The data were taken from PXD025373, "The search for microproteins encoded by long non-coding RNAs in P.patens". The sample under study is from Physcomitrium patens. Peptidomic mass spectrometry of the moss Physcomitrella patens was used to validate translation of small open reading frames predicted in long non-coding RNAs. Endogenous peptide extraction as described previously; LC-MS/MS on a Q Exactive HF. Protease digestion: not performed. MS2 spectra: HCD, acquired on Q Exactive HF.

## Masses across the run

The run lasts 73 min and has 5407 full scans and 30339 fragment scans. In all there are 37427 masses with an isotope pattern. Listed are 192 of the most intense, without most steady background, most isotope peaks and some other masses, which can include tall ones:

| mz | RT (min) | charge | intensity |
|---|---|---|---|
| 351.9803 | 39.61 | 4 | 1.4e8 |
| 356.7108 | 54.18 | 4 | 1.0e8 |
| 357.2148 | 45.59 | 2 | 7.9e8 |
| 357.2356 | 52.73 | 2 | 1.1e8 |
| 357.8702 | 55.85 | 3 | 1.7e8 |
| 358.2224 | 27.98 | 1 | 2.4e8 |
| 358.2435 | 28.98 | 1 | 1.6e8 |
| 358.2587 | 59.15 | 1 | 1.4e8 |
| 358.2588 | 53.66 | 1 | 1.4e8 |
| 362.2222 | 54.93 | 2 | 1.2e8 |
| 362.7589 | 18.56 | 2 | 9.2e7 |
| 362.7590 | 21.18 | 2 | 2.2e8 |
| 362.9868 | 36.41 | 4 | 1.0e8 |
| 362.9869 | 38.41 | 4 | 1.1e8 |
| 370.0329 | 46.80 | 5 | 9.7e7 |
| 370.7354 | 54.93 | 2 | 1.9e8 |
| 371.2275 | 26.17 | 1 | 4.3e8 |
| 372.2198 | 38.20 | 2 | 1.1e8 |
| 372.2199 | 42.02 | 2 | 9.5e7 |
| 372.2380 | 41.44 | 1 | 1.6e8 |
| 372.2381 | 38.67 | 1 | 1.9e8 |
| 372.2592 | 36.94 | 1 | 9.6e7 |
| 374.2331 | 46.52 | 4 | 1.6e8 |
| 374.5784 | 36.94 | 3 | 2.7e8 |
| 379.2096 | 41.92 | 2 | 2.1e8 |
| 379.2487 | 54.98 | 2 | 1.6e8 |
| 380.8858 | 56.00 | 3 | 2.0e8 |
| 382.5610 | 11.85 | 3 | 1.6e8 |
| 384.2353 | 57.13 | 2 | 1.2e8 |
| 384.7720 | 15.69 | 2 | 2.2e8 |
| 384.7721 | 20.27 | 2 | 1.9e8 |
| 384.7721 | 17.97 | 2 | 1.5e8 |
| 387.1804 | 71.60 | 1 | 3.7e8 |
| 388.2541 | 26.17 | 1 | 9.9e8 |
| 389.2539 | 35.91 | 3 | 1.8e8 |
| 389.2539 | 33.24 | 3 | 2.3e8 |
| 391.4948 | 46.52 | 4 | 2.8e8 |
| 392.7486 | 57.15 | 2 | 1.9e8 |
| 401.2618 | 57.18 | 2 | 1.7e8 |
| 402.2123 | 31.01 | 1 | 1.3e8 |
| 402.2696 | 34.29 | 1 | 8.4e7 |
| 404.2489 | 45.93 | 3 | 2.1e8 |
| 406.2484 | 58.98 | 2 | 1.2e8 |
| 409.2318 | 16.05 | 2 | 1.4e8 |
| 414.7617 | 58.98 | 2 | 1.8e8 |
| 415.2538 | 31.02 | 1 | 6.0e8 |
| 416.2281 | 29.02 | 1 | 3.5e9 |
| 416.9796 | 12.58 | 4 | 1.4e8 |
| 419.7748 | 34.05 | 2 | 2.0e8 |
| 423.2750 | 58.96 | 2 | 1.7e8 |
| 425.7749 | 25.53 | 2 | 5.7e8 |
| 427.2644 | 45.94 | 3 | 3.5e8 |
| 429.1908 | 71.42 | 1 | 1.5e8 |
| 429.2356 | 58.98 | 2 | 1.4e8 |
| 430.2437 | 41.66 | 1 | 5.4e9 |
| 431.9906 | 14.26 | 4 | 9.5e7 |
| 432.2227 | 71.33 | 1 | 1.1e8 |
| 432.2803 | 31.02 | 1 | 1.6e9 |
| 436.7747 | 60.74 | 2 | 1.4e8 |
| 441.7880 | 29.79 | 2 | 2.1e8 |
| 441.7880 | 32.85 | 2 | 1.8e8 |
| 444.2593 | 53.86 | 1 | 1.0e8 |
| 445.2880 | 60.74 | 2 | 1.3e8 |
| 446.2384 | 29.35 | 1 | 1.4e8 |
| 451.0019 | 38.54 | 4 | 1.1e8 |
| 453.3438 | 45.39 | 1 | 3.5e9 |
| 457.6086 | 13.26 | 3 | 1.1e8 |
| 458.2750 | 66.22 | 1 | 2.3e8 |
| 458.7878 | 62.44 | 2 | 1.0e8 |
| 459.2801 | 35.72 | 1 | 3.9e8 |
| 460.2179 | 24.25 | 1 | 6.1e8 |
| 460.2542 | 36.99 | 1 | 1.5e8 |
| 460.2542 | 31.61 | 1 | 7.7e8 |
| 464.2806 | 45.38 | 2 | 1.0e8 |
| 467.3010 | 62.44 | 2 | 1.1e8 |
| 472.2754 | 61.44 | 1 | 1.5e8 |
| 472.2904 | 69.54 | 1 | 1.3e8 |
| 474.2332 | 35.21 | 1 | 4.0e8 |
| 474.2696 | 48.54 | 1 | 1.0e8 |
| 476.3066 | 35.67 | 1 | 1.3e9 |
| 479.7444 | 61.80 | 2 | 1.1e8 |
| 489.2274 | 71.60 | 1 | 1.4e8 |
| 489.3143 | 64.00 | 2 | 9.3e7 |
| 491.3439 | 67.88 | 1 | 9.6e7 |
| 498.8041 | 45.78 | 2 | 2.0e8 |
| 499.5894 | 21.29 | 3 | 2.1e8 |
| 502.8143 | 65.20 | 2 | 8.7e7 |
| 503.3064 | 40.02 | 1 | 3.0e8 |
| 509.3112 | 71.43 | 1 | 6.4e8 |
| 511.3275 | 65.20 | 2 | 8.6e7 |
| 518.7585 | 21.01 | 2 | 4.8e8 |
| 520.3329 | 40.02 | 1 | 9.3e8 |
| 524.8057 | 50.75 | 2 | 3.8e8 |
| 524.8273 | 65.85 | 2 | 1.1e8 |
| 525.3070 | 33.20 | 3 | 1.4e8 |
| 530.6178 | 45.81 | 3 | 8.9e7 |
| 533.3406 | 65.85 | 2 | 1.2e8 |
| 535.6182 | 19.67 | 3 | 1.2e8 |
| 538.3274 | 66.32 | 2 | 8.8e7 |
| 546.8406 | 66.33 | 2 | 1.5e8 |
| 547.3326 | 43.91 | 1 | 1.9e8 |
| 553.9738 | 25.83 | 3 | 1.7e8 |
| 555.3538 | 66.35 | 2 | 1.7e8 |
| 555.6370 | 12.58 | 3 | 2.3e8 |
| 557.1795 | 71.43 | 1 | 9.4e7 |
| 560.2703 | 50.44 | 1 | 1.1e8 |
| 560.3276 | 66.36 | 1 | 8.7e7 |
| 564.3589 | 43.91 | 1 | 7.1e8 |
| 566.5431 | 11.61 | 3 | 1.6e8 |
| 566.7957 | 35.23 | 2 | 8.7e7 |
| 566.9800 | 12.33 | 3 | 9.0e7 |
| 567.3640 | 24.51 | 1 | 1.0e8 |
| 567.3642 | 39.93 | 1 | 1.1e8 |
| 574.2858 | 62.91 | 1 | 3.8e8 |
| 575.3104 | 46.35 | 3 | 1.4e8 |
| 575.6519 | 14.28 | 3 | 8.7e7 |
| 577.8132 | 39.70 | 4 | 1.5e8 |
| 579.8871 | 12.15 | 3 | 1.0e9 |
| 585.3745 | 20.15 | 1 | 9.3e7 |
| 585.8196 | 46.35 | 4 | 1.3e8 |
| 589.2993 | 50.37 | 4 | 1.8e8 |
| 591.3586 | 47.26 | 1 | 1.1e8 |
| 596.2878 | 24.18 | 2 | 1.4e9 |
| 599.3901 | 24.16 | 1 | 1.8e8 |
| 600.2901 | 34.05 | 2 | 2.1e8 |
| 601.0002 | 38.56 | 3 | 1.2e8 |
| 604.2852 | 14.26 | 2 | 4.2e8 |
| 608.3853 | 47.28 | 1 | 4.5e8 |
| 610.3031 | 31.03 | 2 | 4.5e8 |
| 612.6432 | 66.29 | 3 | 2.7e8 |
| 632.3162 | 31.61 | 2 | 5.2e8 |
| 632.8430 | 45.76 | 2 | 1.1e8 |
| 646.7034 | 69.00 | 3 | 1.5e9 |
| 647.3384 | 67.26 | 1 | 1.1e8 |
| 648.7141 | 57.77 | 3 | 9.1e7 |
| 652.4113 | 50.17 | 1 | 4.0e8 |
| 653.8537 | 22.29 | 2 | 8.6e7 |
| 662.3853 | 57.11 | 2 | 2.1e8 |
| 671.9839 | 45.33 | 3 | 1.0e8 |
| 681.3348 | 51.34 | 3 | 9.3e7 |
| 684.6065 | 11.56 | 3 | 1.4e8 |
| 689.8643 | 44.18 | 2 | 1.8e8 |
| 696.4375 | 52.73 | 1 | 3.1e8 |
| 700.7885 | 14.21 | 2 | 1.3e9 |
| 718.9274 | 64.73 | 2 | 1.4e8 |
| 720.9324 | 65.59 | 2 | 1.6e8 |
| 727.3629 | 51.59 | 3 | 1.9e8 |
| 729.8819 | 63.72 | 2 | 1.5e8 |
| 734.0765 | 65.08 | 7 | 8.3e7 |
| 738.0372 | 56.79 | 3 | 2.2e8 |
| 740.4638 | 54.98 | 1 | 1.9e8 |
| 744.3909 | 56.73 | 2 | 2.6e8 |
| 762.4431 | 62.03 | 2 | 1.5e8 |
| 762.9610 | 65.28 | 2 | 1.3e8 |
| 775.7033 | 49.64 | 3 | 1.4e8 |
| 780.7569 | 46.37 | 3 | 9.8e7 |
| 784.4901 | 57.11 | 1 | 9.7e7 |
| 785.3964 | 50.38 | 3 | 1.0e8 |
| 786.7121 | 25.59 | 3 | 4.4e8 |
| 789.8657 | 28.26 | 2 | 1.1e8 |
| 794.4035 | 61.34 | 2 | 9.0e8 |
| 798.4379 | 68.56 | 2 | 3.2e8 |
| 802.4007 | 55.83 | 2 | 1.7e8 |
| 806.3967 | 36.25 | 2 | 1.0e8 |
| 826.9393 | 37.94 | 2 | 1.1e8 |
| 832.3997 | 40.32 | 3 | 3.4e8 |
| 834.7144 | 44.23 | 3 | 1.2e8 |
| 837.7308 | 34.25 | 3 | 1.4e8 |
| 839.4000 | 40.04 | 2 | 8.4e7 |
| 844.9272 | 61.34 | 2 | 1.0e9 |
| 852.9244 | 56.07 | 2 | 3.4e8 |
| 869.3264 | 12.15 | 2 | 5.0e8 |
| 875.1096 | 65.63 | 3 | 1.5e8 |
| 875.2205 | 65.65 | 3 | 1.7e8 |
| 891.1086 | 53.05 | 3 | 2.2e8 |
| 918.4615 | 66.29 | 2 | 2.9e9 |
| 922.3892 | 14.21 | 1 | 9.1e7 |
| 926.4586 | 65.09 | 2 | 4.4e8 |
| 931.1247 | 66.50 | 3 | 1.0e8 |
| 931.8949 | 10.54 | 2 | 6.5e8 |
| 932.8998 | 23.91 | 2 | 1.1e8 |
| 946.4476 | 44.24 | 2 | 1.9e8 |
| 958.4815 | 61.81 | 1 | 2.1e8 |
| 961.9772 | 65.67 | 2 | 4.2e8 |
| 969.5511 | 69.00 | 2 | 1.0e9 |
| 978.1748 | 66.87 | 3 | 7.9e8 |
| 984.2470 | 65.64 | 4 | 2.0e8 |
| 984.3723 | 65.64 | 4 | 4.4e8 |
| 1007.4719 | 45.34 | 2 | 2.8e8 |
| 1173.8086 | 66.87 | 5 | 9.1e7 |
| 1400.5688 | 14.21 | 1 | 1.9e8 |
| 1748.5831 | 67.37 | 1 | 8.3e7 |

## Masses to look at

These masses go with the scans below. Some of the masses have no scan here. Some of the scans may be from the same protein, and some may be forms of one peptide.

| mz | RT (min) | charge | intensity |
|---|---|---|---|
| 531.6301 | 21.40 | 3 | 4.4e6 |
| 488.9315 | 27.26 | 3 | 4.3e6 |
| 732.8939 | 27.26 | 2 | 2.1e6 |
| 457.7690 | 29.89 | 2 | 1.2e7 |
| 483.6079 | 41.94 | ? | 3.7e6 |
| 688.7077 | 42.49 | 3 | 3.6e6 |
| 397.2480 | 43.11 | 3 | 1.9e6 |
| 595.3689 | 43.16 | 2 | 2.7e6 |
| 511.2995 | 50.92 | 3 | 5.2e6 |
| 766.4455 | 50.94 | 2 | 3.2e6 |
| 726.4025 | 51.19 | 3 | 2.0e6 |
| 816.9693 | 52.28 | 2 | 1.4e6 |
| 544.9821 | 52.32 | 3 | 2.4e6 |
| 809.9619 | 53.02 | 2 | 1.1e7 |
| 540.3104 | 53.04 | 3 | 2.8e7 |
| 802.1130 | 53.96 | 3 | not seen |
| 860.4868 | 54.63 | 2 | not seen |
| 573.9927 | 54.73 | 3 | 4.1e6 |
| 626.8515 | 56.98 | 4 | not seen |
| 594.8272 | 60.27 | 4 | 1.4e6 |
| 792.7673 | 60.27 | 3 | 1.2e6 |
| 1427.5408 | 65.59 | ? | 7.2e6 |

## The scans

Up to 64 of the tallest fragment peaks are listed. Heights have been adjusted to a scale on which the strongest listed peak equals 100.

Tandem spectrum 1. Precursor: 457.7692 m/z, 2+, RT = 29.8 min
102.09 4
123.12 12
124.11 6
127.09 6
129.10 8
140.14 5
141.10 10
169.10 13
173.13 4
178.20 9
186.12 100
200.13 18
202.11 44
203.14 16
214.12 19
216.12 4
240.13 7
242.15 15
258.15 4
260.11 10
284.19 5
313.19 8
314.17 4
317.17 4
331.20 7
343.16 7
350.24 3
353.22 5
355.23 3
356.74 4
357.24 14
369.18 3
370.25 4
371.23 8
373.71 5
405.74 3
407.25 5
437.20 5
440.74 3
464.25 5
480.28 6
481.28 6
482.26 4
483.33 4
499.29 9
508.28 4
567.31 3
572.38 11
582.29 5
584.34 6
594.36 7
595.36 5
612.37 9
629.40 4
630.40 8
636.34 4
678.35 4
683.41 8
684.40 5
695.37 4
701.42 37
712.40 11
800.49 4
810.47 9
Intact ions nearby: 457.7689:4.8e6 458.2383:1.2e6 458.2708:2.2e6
Assigned peaks: 203.14 = y2; 331.20 = y3; 572.38 = y5; 701.42 = y6; 800.49 = y7; 214.12 = b2; 343.16 = b3; 584.34 = b5; 712.40 = b6; 313.19 = y3-H2O; 314.17 = y3-NH3; 683.41 = y6-H2O; 684.40 = y6-NH3; 567.31 = b5-NH3; 695.37 = b6-NH3; 186.12 = a2; 240.13 = int(EK-H2O); 242.15 = int(IQ); 258.15 = int(EK); 353.22 = int(EKI-H2O); 355.23 = int(IQL); 370.25 = int(KIQ); 371.23 = int(EKI); 483.33 = int(KIQL); 499.29 = int(EKIQ)
Top candidate: NVEKIQLA (fairly confident, 90%)
Protein: Uncharacterized protein (LOC112291799, A0A2K1JIX3)

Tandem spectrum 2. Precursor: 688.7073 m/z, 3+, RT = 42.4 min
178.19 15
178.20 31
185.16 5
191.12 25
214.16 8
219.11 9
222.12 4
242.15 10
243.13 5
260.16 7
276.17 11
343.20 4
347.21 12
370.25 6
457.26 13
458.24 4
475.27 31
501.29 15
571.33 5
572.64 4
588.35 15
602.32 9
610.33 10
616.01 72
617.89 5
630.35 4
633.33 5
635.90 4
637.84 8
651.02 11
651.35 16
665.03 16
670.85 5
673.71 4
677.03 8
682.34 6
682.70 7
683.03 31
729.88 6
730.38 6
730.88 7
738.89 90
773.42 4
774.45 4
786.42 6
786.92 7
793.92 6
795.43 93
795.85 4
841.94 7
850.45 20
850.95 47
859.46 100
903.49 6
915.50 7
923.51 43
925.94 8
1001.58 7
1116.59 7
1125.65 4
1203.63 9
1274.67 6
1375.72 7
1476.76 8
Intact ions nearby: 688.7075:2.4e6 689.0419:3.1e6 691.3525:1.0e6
Assigned peaks: 260.16 = y2; 774.45 = y6; 1001.58 = y8; 501.29 = y8++; 1116.59 = y9; 1203.63 = y10; 602.32 = y10++; 1274.67 = y11; 637.84 = y11++; 1375.72 = y12; 1476.76 = y13; 738.89 = y13++; 795.43 = y14++; 859.46 = y15++; 923.51 = y16++; 616.01 = y16+++; 665.03 = y17+++; 219.11 = b2; 347.21 = b3; 475.27 = b4; 588.35 = b5; 242.15 = y2-H2O; 243.13 = y2-NH3; 343.20 = y3-H2O; 729.88 = y13-H2O++; 786.42 = y14-H2O++; 786.92 = y14-NH3++; 850.45 = y15-H2O++; 850.95 = y15-NH3++; 457.26 = b4-H2O; 458.24 = b4-NH3; 571.33 = b5-NH3; 773.42 = b7-NH3; 191.12 = a2; 682.70 = parent-H2O+++; 683.03 = parent-NH3+++; 276.17 = int(FK); 370.25 = int(KQI); 730.38 = y13-H2O++ isotope; 730.88 = y13-H2O++ 2nd isotope
Top candidate: AFKQITTASDNLRKETQL (confident, 99%)
Protein: Uncharacterized protein (LOC112291799, A0A2K1JIX3)

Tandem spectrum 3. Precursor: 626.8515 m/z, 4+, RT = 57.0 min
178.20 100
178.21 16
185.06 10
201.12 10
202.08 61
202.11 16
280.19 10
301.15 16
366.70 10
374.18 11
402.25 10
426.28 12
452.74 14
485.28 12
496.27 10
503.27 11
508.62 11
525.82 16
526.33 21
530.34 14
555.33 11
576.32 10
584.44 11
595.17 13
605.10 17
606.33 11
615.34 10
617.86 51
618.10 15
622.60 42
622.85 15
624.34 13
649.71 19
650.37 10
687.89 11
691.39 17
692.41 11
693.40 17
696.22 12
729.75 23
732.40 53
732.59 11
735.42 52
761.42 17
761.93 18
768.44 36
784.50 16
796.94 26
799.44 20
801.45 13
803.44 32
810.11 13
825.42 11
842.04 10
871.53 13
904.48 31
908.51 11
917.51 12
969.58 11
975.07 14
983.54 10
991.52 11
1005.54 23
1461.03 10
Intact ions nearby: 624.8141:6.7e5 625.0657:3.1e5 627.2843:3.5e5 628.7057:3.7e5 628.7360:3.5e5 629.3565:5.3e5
Assigned peaks: 530.34 = y4; 732.40 = y6; 366.70 = y6++; 803.44 = y7; 904.48 = y8; 452.74 = y8++; 1005.54 = y9; 503.27 = y9++; 687.89 = y12++; 761.42 = y13++; 796.94 = y14++; 917.51 = y16++; 649.71 = y17+++; 692.41 = y18+++; 735.42 = y19+++; 768.44 = y20+++; 605.10 = y21++++; 202.08 = b2; 301.15 = b3; 799.44 = b7; 908.51 = y16-H2O++; 185.06 = b2-NH3; 622.60 = parent-NH3++++; 622.85 = parent-NH3++++ isotope; 761.93 = y13++ isotope
Top candidate: SNVEKIQLAFKQITTASDNLRK (confident, 99%)
Protein: Uncharacterized protein (LOC112291799, A0A2K1JIX3)

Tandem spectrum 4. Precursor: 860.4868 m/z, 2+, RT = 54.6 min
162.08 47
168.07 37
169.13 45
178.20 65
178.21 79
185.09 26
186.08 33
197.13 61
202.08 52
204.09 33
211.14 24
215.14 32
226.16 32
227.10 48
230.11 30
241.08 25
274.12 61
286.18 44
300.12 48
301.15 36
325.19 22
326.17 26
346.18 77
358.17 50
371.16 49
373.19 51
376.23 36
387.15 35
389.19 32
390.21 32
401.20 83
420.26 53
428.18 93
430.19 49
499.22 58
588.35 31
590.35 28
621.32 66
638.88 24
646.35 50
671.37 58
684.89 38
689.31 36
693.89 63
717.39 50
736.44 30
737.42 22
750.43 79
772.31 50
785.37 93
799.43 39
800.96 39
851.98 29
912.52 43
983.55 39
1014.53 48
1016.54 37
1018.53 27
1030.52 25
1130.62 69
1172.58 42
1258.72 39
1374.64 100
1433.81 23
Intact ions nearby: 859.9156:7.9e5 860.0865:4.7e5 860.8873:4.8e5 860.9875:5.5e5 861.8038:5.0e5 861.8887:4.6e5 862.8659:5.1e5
Relative to scan 3, the neutral mass is about 784.42 Da lighter. Shared peaks include that scan's b2, b3 and b7.
Assigned peaks: 590.35 = y5; 737.42 = y6; 202.08 = b2; 301.15 = b3; 430.19 = b4; 671.37 = b6; 799.43 = b7; 912.52 = b8; 983.55 = b9; 1130.62 = b10; 1258.72 = b11; 693.89 = b12++; 750.43 = b13++; 800.96 = b14++; 684.89 = b12-H2O++; 851.98 = parent-NH3++
Top candidate: SNVEKIQLAFKQITT (confident, 99%)
Protein: Uncharacterized protein (LOC112291799, A0A2K1JIX3)

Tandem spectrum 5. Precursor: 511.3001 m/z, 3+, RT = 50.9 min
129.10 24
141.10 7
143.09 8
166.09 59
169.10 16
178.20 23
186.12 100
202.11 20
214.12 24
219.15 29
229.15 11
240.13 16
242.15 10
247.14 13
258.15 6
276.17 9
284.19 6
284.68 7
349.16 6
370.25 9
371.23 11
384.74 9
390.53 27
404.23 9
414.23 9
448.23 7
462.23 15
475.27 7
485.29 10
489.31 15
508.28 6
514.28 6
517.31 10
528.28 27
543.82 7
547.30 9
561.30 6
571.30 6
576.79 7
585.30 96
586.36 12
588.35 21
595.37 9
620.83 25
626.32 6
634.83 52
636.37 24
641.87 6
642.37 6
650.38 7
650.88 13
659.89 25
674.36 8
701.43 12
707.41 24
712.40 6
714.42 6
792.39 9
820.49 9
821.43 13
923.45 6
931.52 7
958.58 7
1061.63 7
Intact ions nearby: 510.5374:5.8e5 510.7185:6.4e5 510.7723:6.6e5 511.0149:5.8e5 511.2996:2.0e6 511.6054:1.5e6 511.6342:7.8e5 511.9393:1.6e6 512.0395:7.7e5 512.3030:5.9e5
Against scan 1, this peptide measures about 617.35 Da heavier. Recurring here: scan 1's b2 and b6. Moved by the same mass: scan 1's y2 to 820.49 (y7 here).
Assigned peaks: 489.31 = y4; 636.37 = y5; 707.41 = y6; 820.49 = y7; 1061.63 = y9; 595.37 = y10++; 659.89 = y11++; 214.12 = b2; 712.40 = b6; 650.38 = b11++; 931.52 = y8-NH3; 586.36 = y10-H2O++; 650.88 = y11-H2O++; 186.12 = a2; 370.25 = int(KIQ); 371.23 = int(EKI); 404.23 = int(FKQ); 475.27 = int(AFKQ); 517.31 = int(FKQI)
Top candidate: NVEKIQLAFKQIT (confident, 99%)
Protein: Uncharacterized protein (LOC112291799, A0A2K1JIX3)

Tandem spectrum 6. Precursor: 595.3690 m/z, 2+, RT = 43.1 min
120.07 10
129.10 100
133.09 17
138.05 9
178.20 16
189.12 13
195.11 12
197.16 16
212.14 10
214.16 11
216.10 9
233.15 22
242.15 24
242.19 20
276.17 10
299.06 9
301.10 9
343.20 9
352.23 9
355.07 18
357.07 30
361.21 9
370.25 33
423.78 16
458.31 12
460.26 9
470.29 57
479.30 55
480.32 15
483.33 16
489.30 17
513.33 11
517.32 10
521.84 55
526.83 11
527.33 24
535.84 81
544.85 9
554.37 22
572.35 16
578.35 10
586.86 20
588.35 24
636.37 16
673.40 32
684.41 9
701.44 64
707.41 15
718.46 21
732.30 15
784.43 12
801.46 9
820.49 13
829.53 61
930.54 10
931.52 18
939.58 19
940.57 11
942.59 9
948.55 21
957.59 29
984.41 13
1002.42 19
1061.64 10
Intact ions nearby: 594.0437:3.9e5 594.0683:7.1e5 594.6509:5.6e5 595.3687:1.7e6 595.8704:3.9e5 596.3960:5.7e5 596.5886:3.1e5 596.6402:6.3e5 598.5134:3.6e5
Against scan 5, the neutral mass is about 342.16 Da lighter. Recurring here: that scan's y4, y5, y6, y7 and y9. Shifted by that mass, divided by the ion's charge: scan 5's b6 to 370.25 (b3 here), b11++ to 479.30 (b8++ here).
Assigned peaks: 120.07 = y1; 233.15 = y2; 361.21 = y3; 489.30 = y4; 636.37 = y5; 707.41 = y6; 820.49 = y7; 948.55 = y8; 1061.64 = y9; 242.19 = b2; 370.25 = b3; 483.33 = b4; 554.37 = b5; 701.44 = b6; 829.53 = b7; 957.59 = b8; 479.30 = b8++; 535.84 = b9++; 343.20 = y3-H2O; 930.54 = y8-H2O; 931.52 = y8-NH3; 352.23 = b3-H2O; 684.41 = b6-NH3; 939.58 = b8-H2O; 940.57 = b8-NH3; 470.29 = b8-H2O++; 526.83 = b9-H2O++; 527.33 = b9-NH3++; 586.86 = parent-NH3++; 214.16 = int(IQ-CO); 242.15 = int(IQ); 276.17 = int(FK); 460.26 = int(QLAF); 517.32 = int(FKQI)
Top candidate: KIQLAFKQIT (confident, 99%)
Protein: Uncharacterized protein (LOC112291799, A0A2K1JIX3)

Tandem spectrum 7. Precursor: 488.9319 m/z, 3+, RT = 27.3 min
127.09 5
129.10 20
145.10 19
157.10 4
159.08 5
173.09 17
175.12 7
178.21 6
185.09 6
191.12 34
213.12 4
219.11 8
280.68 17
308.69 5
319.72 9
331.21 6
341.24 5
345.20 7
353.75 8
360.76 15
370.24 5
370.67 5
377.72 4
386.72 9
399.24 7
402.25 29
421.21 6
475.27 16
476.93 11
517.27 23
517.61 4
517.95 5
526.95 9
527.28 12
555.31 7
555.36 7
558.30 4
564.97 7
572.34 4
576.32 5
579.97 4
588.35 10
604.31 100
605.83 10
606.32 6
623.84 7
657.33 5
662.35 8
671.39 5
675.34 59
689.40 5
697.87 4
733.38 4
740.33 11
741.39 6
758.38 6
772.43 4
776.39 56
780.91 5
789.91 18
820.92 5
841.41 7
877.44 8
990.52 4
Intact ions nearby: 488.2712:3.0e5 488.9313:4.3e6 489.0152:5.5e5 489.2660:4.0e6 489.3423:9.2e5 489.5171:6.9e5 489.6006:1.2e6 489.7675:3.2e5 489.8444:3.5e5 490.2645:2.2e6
Compared with scan 2, the neutral mass is about 599.33 Da lighter. The peaks in common include scan 2's b2, b4 and b5. Shifted by that mass: that scan's y6 to 175.12 (y1 here), y8 to 402.25 (y3 here), y9 to 517.27 (y4 here), y10 to 604.31 (y5 here), y11 to 675.34 (y6 here).
Assigned peaks: 175.12 = y1; 402.25 = y3; 517.27 = y4; 604.31 = y5; 675.34 = y6; 776.39 = y7; 877.44 = y8; 990.52 = y9; 623.84 = y11++; 219.11 = b2; 475.27 = b4; 588.35 = b5; 689.40 = b6; 345.20 = b6++; 657.33 = y6-H2O; 758.38 = y7-H2O; 671.39 = b6-H2O; 772.43 = b7-H2O; 386.72 = b7-H2O++; 191.12 = a2; 145.10 = int(TA-CO); 159.08 = int(AS); 173.09 = int(TA); 370.24 = int(KQI)
Top candidate: AFKQITTASDNLR (confident, 99%)
Protein: Uncharacterized protein (LOC112291799, A0A2K1JIX3)

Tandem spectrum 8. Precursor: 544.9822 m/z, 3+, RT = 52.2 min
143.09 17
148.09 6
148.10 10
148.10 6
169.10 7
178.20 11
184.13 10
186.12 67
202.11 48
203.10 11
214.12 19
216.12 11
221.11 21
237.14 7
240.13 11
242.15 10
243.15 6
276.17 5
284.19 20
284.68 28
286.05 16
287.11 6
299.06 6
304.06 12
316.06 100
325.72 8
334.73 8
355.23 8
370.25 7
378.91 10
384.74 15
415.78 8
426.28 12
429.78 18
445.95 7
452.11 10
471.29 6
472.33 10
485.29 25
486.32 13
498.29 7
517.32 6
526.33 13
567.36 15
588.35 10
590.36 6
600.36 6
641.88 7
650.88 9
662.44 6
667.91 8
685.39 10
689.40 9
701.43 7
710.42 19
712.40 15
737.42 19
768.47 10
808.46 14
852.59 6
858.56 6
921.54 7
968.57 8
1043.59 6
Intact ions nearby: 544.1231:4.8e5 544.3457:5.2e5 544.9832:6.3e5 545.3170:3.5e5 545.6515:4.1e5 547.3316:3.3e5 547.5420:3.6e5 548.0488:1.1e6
Relative to scan 4, this peptide measures about 87.03 Da lighter. Shared peaks include that scan's y5 and y6. Moved by the same mass: that scan's b3 to 214.12 (b2 here), b7 to 712.40 (b6 here), b10 to 1043.59 (b9 here).
Assigned peaks: 221.11 = y2; 590.36 = y5; 737.42 = y6; 808.46 = y7; 921.54 = y8; 710.42 = y12++; 214.12 = b2; 712.40 = b6; 1043.59 = b9; 203.10 = y2-H2O; 186.12 = a2; 370.25 = int(KIQ); 426.28 = int(IQLA); 471.29 = int(KQIT); 517.32 = int(FKQI)
Top candidate: NVEKIQLAFKQITT (fairly confident, 90%)
Protein: Uncharacterized protein (LOC112291799, A0A2K1JIX3)

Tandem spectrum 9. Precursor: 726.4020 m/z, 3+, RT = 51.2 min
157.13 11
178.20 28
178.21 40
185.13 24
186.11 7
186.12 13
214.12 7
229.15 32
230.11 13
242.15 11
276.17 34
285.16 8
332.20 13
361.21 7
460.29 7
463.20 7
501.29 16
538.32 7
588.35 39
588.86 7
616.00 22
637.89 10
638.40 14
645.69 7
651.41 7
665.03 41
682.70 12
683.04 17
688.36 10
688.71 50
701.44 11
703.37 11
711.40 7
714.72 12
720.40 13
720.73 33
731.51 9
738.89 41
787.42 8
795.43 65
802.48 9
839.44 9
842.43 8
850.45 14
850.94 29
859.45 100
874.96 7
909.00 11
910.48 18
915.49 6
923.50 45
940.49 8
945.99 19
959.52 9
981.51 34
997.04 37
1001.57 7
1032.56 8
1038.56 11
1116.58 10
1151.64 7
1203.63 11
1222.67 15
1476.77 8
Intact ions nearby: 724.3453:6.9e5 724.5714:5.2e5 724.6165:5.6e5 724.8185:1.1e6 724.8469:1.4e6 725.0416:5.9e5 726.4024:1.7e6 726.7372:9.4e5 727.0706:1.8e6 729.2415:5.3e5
Against scan 2, the neutral mass is about 113.08 Da heavier. Recurring here: that scan's y10, y13, y13++, y14++, y15++, y16++, y16+++ and y17+++. Moved by the same mass: scan 2's b2 to 332.20 (b3 here), b3 to 460.29 (b4 here), b4 to 588.35 (b5 here), b5 to 701.44 (b6 here).
Assigned peaks: 361.21 = y3; 1001.57 = y8; 501.29 = y8++; 1203.63 = y10; 688.36 = y12++; 1476.77 = y13; 738.89 = y13++; 795.43 = y14++; 859.45 = y15++; 923.50 = y16++; 616.00 = y16+++; 997.04 = y17++; 665.03 = y17+++; 1032.56 = y18++; 688.71 = y18+++; 185.13 = b2; 332.20 = b3; 460.29 = b4; 588.35 = b5; 701.44 = b6; 802.48 = b7; 909.00 = b16++; 959.52 = b17++; 242.15 = y2-H2O; 850.45 = y15-H2O++; 850.94 = y15-NH3++; 157.13 = a2; 720.40 = parent-H2O+++; 720.73 = parent-NH3+++; 230.11 = int(TQ); 276.17 = int(FK)
Top candidate: LAFKQITTASDNLRKETQL (confident, 99%)
Protein: Uncharacterized protein (LOC112291799, A0A2K1JIX3)

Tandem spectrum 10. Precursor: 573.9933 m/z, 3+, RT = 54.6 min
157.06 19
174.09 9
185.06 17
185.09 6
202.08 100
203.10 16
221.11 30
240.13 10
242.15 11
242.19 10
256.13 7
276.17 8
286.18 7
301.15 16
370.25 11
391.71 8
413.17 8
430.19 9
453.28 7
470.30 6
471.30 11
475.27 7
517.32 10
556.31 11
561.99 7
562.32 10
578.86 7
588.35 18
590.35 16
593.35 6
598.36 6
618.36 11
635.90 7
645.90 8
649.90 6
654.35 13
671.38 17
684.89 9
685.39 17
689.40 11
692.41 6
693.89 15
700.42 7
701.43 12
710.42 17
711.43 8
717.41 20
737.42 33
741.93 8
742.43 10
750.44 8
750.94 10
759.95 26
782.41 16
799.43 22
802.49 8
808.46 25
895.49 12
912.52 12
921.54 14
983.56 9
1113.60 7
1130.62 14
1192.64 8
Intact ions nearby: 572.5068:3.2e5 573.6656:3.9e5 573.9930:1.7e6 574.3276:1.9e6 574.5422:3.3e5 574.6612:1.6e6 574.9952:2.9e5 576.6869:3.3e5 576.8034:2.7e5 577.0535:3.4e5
The same neutral mass as scan 4, at another charge and at about the same time. The peaks in common include that scan's b7, b8, b9, b10, b12++, b13++, y5 and y6.
Assigned peaks: 221.11 = y2; 590.35 = y5; 737.42 = y6; 808.46 = y7; 921.54 = y8; 645.90 = y11++; 710.42 = y12++; 759.95 = y13++; 202.08 = b2; 301.15 = b3; 430.19 = b4; 671.38 = b6; 799.43 = b7; 912.52 = b8; 983.56 = b9; 1130.62 = b10; 693.89 = b12++; 750.44 = b13++; 203.10 = y2-H2O; 185.06 = b2-NH3; 413.17 = b4-NH3; 654.35 = b6-NH3; 782.41 = b7-NH3; 391.71 = b7-NH3++; 895.49 = b8-NH3; 1113.60 = b10-NH3; 684.89 = b12-H2O++; 685.39 = b12-NH3++; 741.93 = b13-NH3++; 174.09 = a2; 242.15 = int(IQ); 242.19 = int(KI); 276.17 = int(FK); 370.25 = int(KIQ); 470.30 = int(VEKI); 471.30 = int(KQIT); 475.27 = int(AFKQ); 517.32 = int(FKQI); 742.43 = b13-NH3++ isotope; 750.94 = b13++ isotope
Top candidate: SNVEKIQLAFKQITT (confident, 99%)
Protein: Uncharacterized protein (LOC112291799, A0A2K1JIX3)

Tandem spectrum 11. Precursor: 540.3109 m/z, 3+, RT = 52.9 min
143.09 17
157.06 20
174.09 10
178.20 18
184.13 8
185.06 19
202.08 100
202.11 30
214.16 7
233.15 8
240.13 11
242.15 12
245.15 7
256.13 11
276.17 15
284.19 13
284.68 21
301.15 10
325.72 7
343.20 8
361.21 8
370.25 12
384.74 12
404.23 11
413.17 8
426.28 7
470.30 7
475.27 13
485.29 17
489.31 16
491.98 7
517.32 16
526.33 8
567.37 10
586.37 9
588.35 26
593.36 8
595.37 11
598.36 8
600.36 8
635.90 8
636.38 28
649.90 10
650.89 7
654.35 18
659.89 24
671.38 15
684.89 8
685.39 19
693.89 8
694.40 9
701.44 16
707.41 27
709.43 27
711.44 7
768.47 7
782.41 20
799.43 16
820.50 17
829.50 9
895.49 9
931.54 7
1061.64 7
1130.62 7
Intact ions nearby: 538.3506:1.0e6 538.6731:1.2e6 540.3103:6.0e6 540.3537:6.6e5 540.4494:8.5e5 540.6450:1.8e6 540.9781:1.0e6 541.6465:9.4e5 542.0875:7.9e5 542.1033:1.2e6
Against scan 5, the neutral mass is about 87.03 Da heavier. Shared peaks include scan 5's y4, y5, y6, y7, y9, y10++ and y11++. Shifted by that mass, divided by the ion's charge: scan 5's b2 to 301.15 (b3 here), b6 to 799.43 (b7 here), b11++ to 693.89 (b12++ here).
Assigned peaks: 233.15 = y2; 361.21 = y3; 489.31 = y4; 636.38 = y5; 707.41 = y6; 820.50 = y7; 1061.64 = y9; 595.37 = y10++; 659.89 = y11++; 709.43 = y12++; 202.08 = b2; 301.15 = b3; 671.38 = b6; 799.43 = b7; 1130.62 = b10; 693.89 = b12++; 343.20 = y3-H2O; 931.54 = y8-NH3; 586.37 = y10-H2O++; 650.89 = y11-H2O++; 185.06 = b2-NH3; 413.17 = b4-NH3; 654.35 = b6-NH3; 782.41 = b7-NH3; 895.49 = b8-NH3; 684.89 = b12-H2O++; 174.09 = a2; 214.16 = int(IQ-CO); 242.15 = int(IQ); 276.17 = int(FK); 370.25 = int(KIQ); 404.23 = int(FKQ); 426.28 = int(IQLA); 470.30 = int(VEKI); 475.27 = int(AFKQ); 517.32 = int(FKQI); 694.40 = b12++ isotope
Top candidate: SNVEKIQLAFKQIT (confident, 99%)
Protein: Uncharacterized protein (LOC112291799, A0A2K1JIX3)

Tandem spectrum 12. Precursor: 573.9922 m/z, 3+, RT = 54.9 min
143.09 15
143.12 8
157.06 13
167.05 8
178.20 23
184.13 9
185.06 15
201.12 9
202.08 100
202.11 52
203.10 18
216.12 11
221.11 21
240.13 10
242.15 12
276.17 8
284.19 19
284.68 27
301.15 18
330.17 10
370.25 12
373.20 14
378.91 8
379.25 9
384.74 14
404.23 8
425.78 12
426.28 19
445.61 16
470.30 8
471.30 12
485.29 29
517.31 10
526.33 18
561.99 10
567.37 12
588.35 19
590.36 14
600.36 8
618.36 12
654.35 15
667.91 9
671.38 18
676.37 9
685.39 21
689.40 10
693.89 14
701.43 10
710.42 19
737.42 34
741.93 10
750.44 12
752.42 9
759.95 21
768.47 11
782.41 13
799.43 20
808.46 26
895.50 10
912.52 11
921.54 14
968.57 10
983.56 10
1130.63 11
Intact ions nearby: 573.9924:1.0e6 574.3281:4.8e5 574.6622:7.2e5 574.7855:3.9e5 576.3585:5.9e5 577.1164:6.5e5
The same precursor as scan 10 and at about the same time. Shared peaks include that scan's b13++, y2, y5, y6, y7, y8, y12++ and y13++.
Assigned peaks: 221.11 = y2; 590.36 = y5; 737.42 = y6; 808.46 = y7; 921.54 = y8; 710.42 = y12++; 759.95 = y13++; 202.08 = b2; 301.15 = b3; 671.38 = b6; 799.43 = b7; 912.52 = b8; 983.56 = b9; 1130.63 = b10; 693.89 = b12++; 750.44 = b13++; 203.10 = y2-H2O; 185.06 = b2-NH3; 654.35 = b6-NH3; 782.41 = b7-NH3; 895.50 = b8-NH3; 685.39 = b12-NH3++; 741.93 = b13-NH3++; 242.15 = int(IQ); 276.17 = int(FK); 370.25 = int(KIQ); 404.23 = int(FKQ); 426.28 = int(IQLA); 470.30 = int(VEKI); 471.30 = int(KQIT); 517.31 = int(FKQI)
Top candidate: SNVEKIQLAFKQITT (confident, 99%)
Protein: Uncharacterized protein (LOC112291799, A0A2K1JIX3)

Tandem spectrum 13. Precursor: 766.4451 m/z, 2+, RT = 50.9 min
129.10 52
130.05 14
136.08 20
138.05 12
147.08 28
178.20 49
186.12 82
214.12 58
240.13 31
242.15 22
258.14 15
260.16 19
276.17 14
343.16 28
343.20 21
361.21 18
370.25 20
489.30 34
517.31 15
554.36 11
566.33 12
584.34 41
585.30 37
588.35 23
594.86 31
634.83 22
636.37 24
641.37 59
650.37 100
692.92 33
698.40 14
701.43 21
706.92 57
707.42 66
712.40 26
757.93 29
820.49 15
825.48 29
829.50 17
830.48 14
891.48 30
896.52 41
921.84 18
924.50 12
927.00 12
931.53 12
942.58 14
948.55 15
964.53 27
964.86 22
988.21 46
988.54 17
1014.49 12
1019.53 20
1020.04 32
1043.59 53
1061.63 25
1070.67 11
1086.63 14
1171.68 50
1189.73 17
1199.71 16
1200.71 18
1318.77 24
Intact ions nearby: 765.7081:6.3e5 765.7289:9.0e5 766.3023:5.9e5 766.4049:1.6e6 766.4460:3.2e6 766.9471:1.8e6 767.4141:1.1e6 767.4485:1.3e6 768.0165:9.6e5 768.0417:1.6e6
The same neutral mass as scan 5, at another charge and at about the same time. Recurring here: scan 5's b2, b6, b11++, y4, y5, y6, y7 and y9.
Assigned peaks: 361.21 = y3; 489.30 = y4; 636.37 = y5; 707.42 = y6; 820.49 = y7; 948.55 = y8; 1061.63 = y9; 1189.73 = y10; 1318.77 = y11; 214.12 = b2; 343.16 = b3; 584.34 = b5; 712.40 = b6; 825.48 = b7; 896.52 = b8; 1043.59 = b9; 1171.68 = b10; 650.37 = b11++; 706.92 = b12++; 343.20 = y3-H2O; 931.53 = y8-NH3; 566.33 = b5-H2O; 641.37 = b11-H2O++; 698.40 = b12-NH3++; 186.12 = a2; 757.93 = parent-NH3++; 240.13 = int(EK-H2O); 242.15 = int(IQ); 258.14 = int(EK); 276.17 = int(FK); 370.25 = int(KIQ); 517.31 = int(FKQI)
Top candidate: NVEKIQLAFKQIT (confident, 99%)
Protein: Uncharacterized protein (LOC112291799, A0A2K1JIX3)

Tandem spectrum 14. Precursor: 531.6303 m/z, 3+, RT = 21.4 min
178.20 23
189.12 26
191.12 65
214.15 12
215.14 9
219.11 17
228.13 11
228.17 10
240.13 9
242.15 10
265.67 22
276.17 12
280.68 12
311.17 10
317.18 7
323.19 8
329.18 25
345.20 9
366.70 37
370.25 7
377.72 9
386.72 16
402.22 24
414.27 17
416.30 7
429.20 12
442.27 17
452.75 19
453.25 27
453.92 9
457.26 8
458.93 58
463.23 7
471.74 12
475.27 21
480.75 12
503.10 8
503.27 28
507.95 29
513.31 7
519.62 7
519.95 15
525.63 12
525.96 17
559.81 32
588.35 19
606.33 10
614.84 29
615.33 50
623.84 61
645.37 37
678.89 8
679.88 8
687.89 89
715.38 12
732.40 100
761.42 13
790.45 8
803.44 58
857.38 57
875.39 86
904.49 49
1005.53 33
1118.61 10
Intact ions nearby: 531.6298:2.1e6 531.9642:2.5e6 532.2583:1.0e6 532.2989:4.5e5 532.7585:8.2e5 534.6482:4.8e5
Compared with scan 7, this peptide measures about 128.10 Da heavier. Shared peaks include that scan's b2, b4, b5 and b6++. Moved by the same mass: that scan's y4 to 645.37 (y5 here), y5 to 732.40 (y6 here), y6 to 803.44 (y7 here), y7 to 904.49 (y8 here), y8 to 1005.53 (y9 here).
Assigned peaks: 416.30 = y3; 265.67 = y4++; 645.37 = y5; 323.19 = y5++; 732.40 = y6; 366.70 = y6++; 803.44 = y7; 402.22 = y7++; 904.49 = y8; 452.75 = y8++; 1005.53 = y9; 503.27 = y9++; 1118.61 = y10; 559.81 = y10++; 623.84 = y11++; 687.89 = y12++; 458.93 = y12+++; 761.42 = y13++; 507.95 = y13+++; 219.11 = b2; 475.27 = b4; 588.35 = b5; 345.20 = b6++; 790.45 = b7; 513.31 = y4-NH3; 715.38 = y6-NH3; 614.84 = y11-H2O++; 615.33 = y11-NH3++; 678.89 = y12-H2O++; 457.26 = b4-H2O; 386.72 = b7-H2O++; 191.12 = a2; 525.63 = parent-H2O+++; 525.96 = parent-NH3+++; 214.15 = int(QI-CO); 215.14 = int(IT); 228.13 = int(NL); 242.15 = int(QI); 276.17 = int(FK); 370.25 = int(KQI)
Top candidate: AFKQITTASDNLRK (confident, 99%)
Protein: Uncharacterized protein (LOC112291799, A0A2K1JIX3)

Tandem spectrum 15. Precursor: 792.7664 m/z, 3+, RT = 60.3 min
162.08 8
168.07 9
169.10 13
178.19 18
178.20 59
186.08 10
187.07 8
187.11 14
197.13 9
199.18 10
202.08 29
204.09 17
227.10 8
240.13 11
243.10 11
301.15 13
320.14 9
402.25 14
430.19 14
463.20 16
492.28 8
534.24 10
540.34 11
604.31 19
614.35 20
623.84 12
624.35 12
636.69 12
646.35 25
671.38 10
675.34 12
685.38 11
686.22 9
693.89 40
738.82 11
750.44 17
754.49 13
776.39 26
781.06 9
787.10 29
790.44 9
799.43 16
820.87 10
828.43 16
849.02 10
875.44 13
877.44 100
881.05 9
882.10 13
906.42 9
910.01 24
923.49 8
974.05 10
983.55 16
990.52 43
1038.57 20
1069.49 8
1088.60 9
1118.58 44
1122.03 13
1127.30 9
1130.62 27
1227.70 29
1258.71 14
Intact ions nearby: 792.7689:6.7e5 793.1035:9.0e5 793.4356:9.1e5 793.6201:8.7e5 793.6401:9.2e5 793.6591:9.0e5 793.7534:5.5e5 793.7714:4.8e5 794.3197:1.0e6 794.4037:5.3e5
Against scan 3, this peptide measures about 128.10 Da lighter. Recurring here: that scan's b2, b3 and b7. Moved by the same mass: that scan's y4 to 402.25 (y3 here), y6 to 604.31 (y5 here), y7 to 675.34 (y6 here), y8 to 776.39 (y7 here), y9 to 877.44 (y8 here).
Assigned peaks: 402.25 = y3; 604.31 = y5; 675.34 = y6; 776.39 = y7; 877.44 = y8; 990.52 = y9; 1118.58 = y10; 623.84 = y11++; 910.01 = y16++; 974.05 = y17++; 1038.57 = y18++; 202.08 = b2; 301.15 = b3; 430.19 = b4; 671.38 = b6; 799.43 = b7; 983.55 = b9; 492.28 = b9++; 1130.62 = b10; 1258.71 = b11; 693.89 = b12++; 750.44 = b13++; 685.38 = b12-NH3++; 787.10 = parent-NH3+++; 624.35 = y11++ isotope
Top candidate: SNVEKIQLAFKQITTASDNLR (confident, 99%)
Protein: Uncharacterized protein (LOC112291799, A0A2K1JIX3)

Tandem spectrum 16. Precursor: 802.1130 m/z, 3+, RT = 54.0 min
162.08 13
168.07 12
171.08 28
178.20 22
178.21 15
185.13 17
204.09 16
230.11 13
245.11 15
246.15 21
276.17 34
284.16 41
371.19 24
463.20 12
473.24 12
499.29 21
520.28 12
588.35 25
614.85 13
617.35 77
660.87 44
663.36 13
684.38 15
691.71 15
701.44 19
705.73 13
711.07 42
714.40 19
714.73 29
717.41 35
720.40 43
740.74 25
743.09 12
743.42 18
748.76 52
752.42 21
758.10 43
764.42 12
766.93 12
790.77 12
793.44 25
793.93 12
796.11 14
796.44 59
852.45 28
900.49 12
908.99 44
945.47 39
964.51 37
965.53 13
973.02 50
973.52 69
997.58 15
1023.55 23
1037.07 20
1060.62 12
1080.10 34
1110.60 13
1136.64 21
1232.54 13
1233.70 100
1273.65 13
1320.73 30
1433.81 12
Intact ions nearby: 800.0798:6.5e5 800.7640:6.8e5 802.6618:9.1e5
Against scan 9, the neutral mass is about 227.13 Da heavier. Shared peaks include scan 9's b2, b5, b6 and b16++. Shifted by that mass, divided by the ion's charge: that scan's y8++ to 614.85 (y10++ here), y13++ to 852.45 (y15++ here), y15++ to 973.02 (y17++ here), y16++ to 1037.07 (y18++ here), y16+++ to 691.71 (y18+++ here).
Assigned peaks: 246.15 = y2; 614.85 = y10++; 852.45 = y15++; 973.02 = y17++; 1037.07 = y18++; 691.71 = y18+++; 1110.60 = y19++; 740.74 = y19+++; 764.42 = y20+++; 185.13 = b2; 588.35 = b5; 701.44 = b6; 908.99 = b16++; 1023.55 = b18++; 1080.10 = b19++; 1136.64 = b20++; 663.36 = y11-H2O++; 964.51 = y17-NH3++; 1273.65 = b12-NH3; 900.49 = b16-NH3++; 796.11 = parent-H2O+++; 796.44 = parent-NH3+++; 973.52 = y17++ isotope
Top candidate: LAFKQITTASDNLRKETQLIN (confident, 99%)
Protein: Uncharacterized protein (LOC112291799, A0A2K1JIX3)

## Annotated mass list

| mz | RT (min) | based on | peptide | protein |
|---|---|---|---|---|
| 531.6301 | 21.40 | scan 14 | AFKQITTASDNLRK | Uncharacterized protein (A0A2K1JIX3) |
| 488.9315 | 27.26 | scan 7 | AFKQITTASDNLR | Uncharacterized protein (A0A2K1JIX3) |
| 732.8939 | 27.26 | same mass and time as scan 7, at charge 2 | AFKQITTASDNLR | Uncharacterized protein (A0A2K1JIX3) |
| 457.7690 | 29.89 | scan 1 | NVEKIQLA | Uncharacterized protein (A0A2K1JIX3) |
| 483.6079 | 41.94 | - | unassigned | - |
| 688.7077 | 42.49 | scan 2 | AFKQITTASDNLRKETQL | Uncharacterized protein (A0A2K1JIX3) |
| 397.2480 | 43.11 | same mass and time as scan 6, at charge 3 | KIQLAFKQIT | Uncharacterized protein (A0A2K1JIX3) |
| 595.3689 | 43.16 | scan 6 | KIQLAFKQIT | Uncharacterized protein (A0A2K1JIX3) |
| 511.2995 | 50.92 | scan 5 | NVEKIQLAFKQIT | Uncharacterized protein (A0A2K1JIX3) |
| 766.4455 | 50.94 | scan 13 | NVEKIQLAFKQIT | Uncharacterized protein (A0A2K1JIX3) |
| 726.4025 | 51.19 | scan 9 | LAFKQITTASDNLRKETQL | Uncharacterized protein (A0A2K1JIX3) |
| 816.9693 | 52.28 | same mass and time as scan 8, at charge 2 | NVEKIQLAFKQITT | Uncharacterized protein (A0A2K1JIX3) |
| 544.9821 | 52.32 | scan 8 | NVEKIQLAFKQITT | Uncharacterized protein (A0A2K1JIX3) |
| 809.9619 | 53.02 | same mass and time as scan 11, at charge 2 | SNVEKIQLAFKQIT | Uncharacterized protein (A0A2K1JIX3) |
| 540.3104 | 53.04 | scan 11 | SNVEKIQLAFKQIT | Uncharacterized protein (A0A2K1JIX3) |
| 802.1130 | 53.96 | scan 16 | LAFKQITTASDNLRKETQLIN | Uncharacterized protein (A0A2K1JIX3) |
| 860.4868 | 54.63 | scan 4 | SNVEKIQLAFKQITT | Uncharacterized protein (A0A2K1JIX3) |
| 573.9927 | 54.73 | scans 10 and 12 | SNVEKIQLAFKQITT | Uncharacterized protein (A0A2K1JIX3) |
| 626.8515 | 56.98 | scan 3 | SNVEKIQLAFKQITTASDNLRK | Uncharacterized protein (A0A2K1JIX3) |
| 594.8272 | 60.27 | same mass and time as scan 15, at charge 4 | SNVEKIQLAFKQITTASDNLR | Uncharacterized protein (A0A2K1JIX3) |
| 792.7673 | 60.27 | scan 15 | SNVEKIQLAFKQITTASDNLR | Uncharacterized protein (A0A2K1JIX3) |
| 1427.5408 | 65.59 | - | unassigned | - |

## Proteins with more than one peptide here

- Scans 1, 2, 3, 4, 5, 6, 7, 8, 9, 10, 11, 12, 13, 14, 15 and 16: 13 peptides of Uncharacterized protein (LOC112291799, A0A2K1JIX3). These scans cover residues 26-53 of its 543 residues.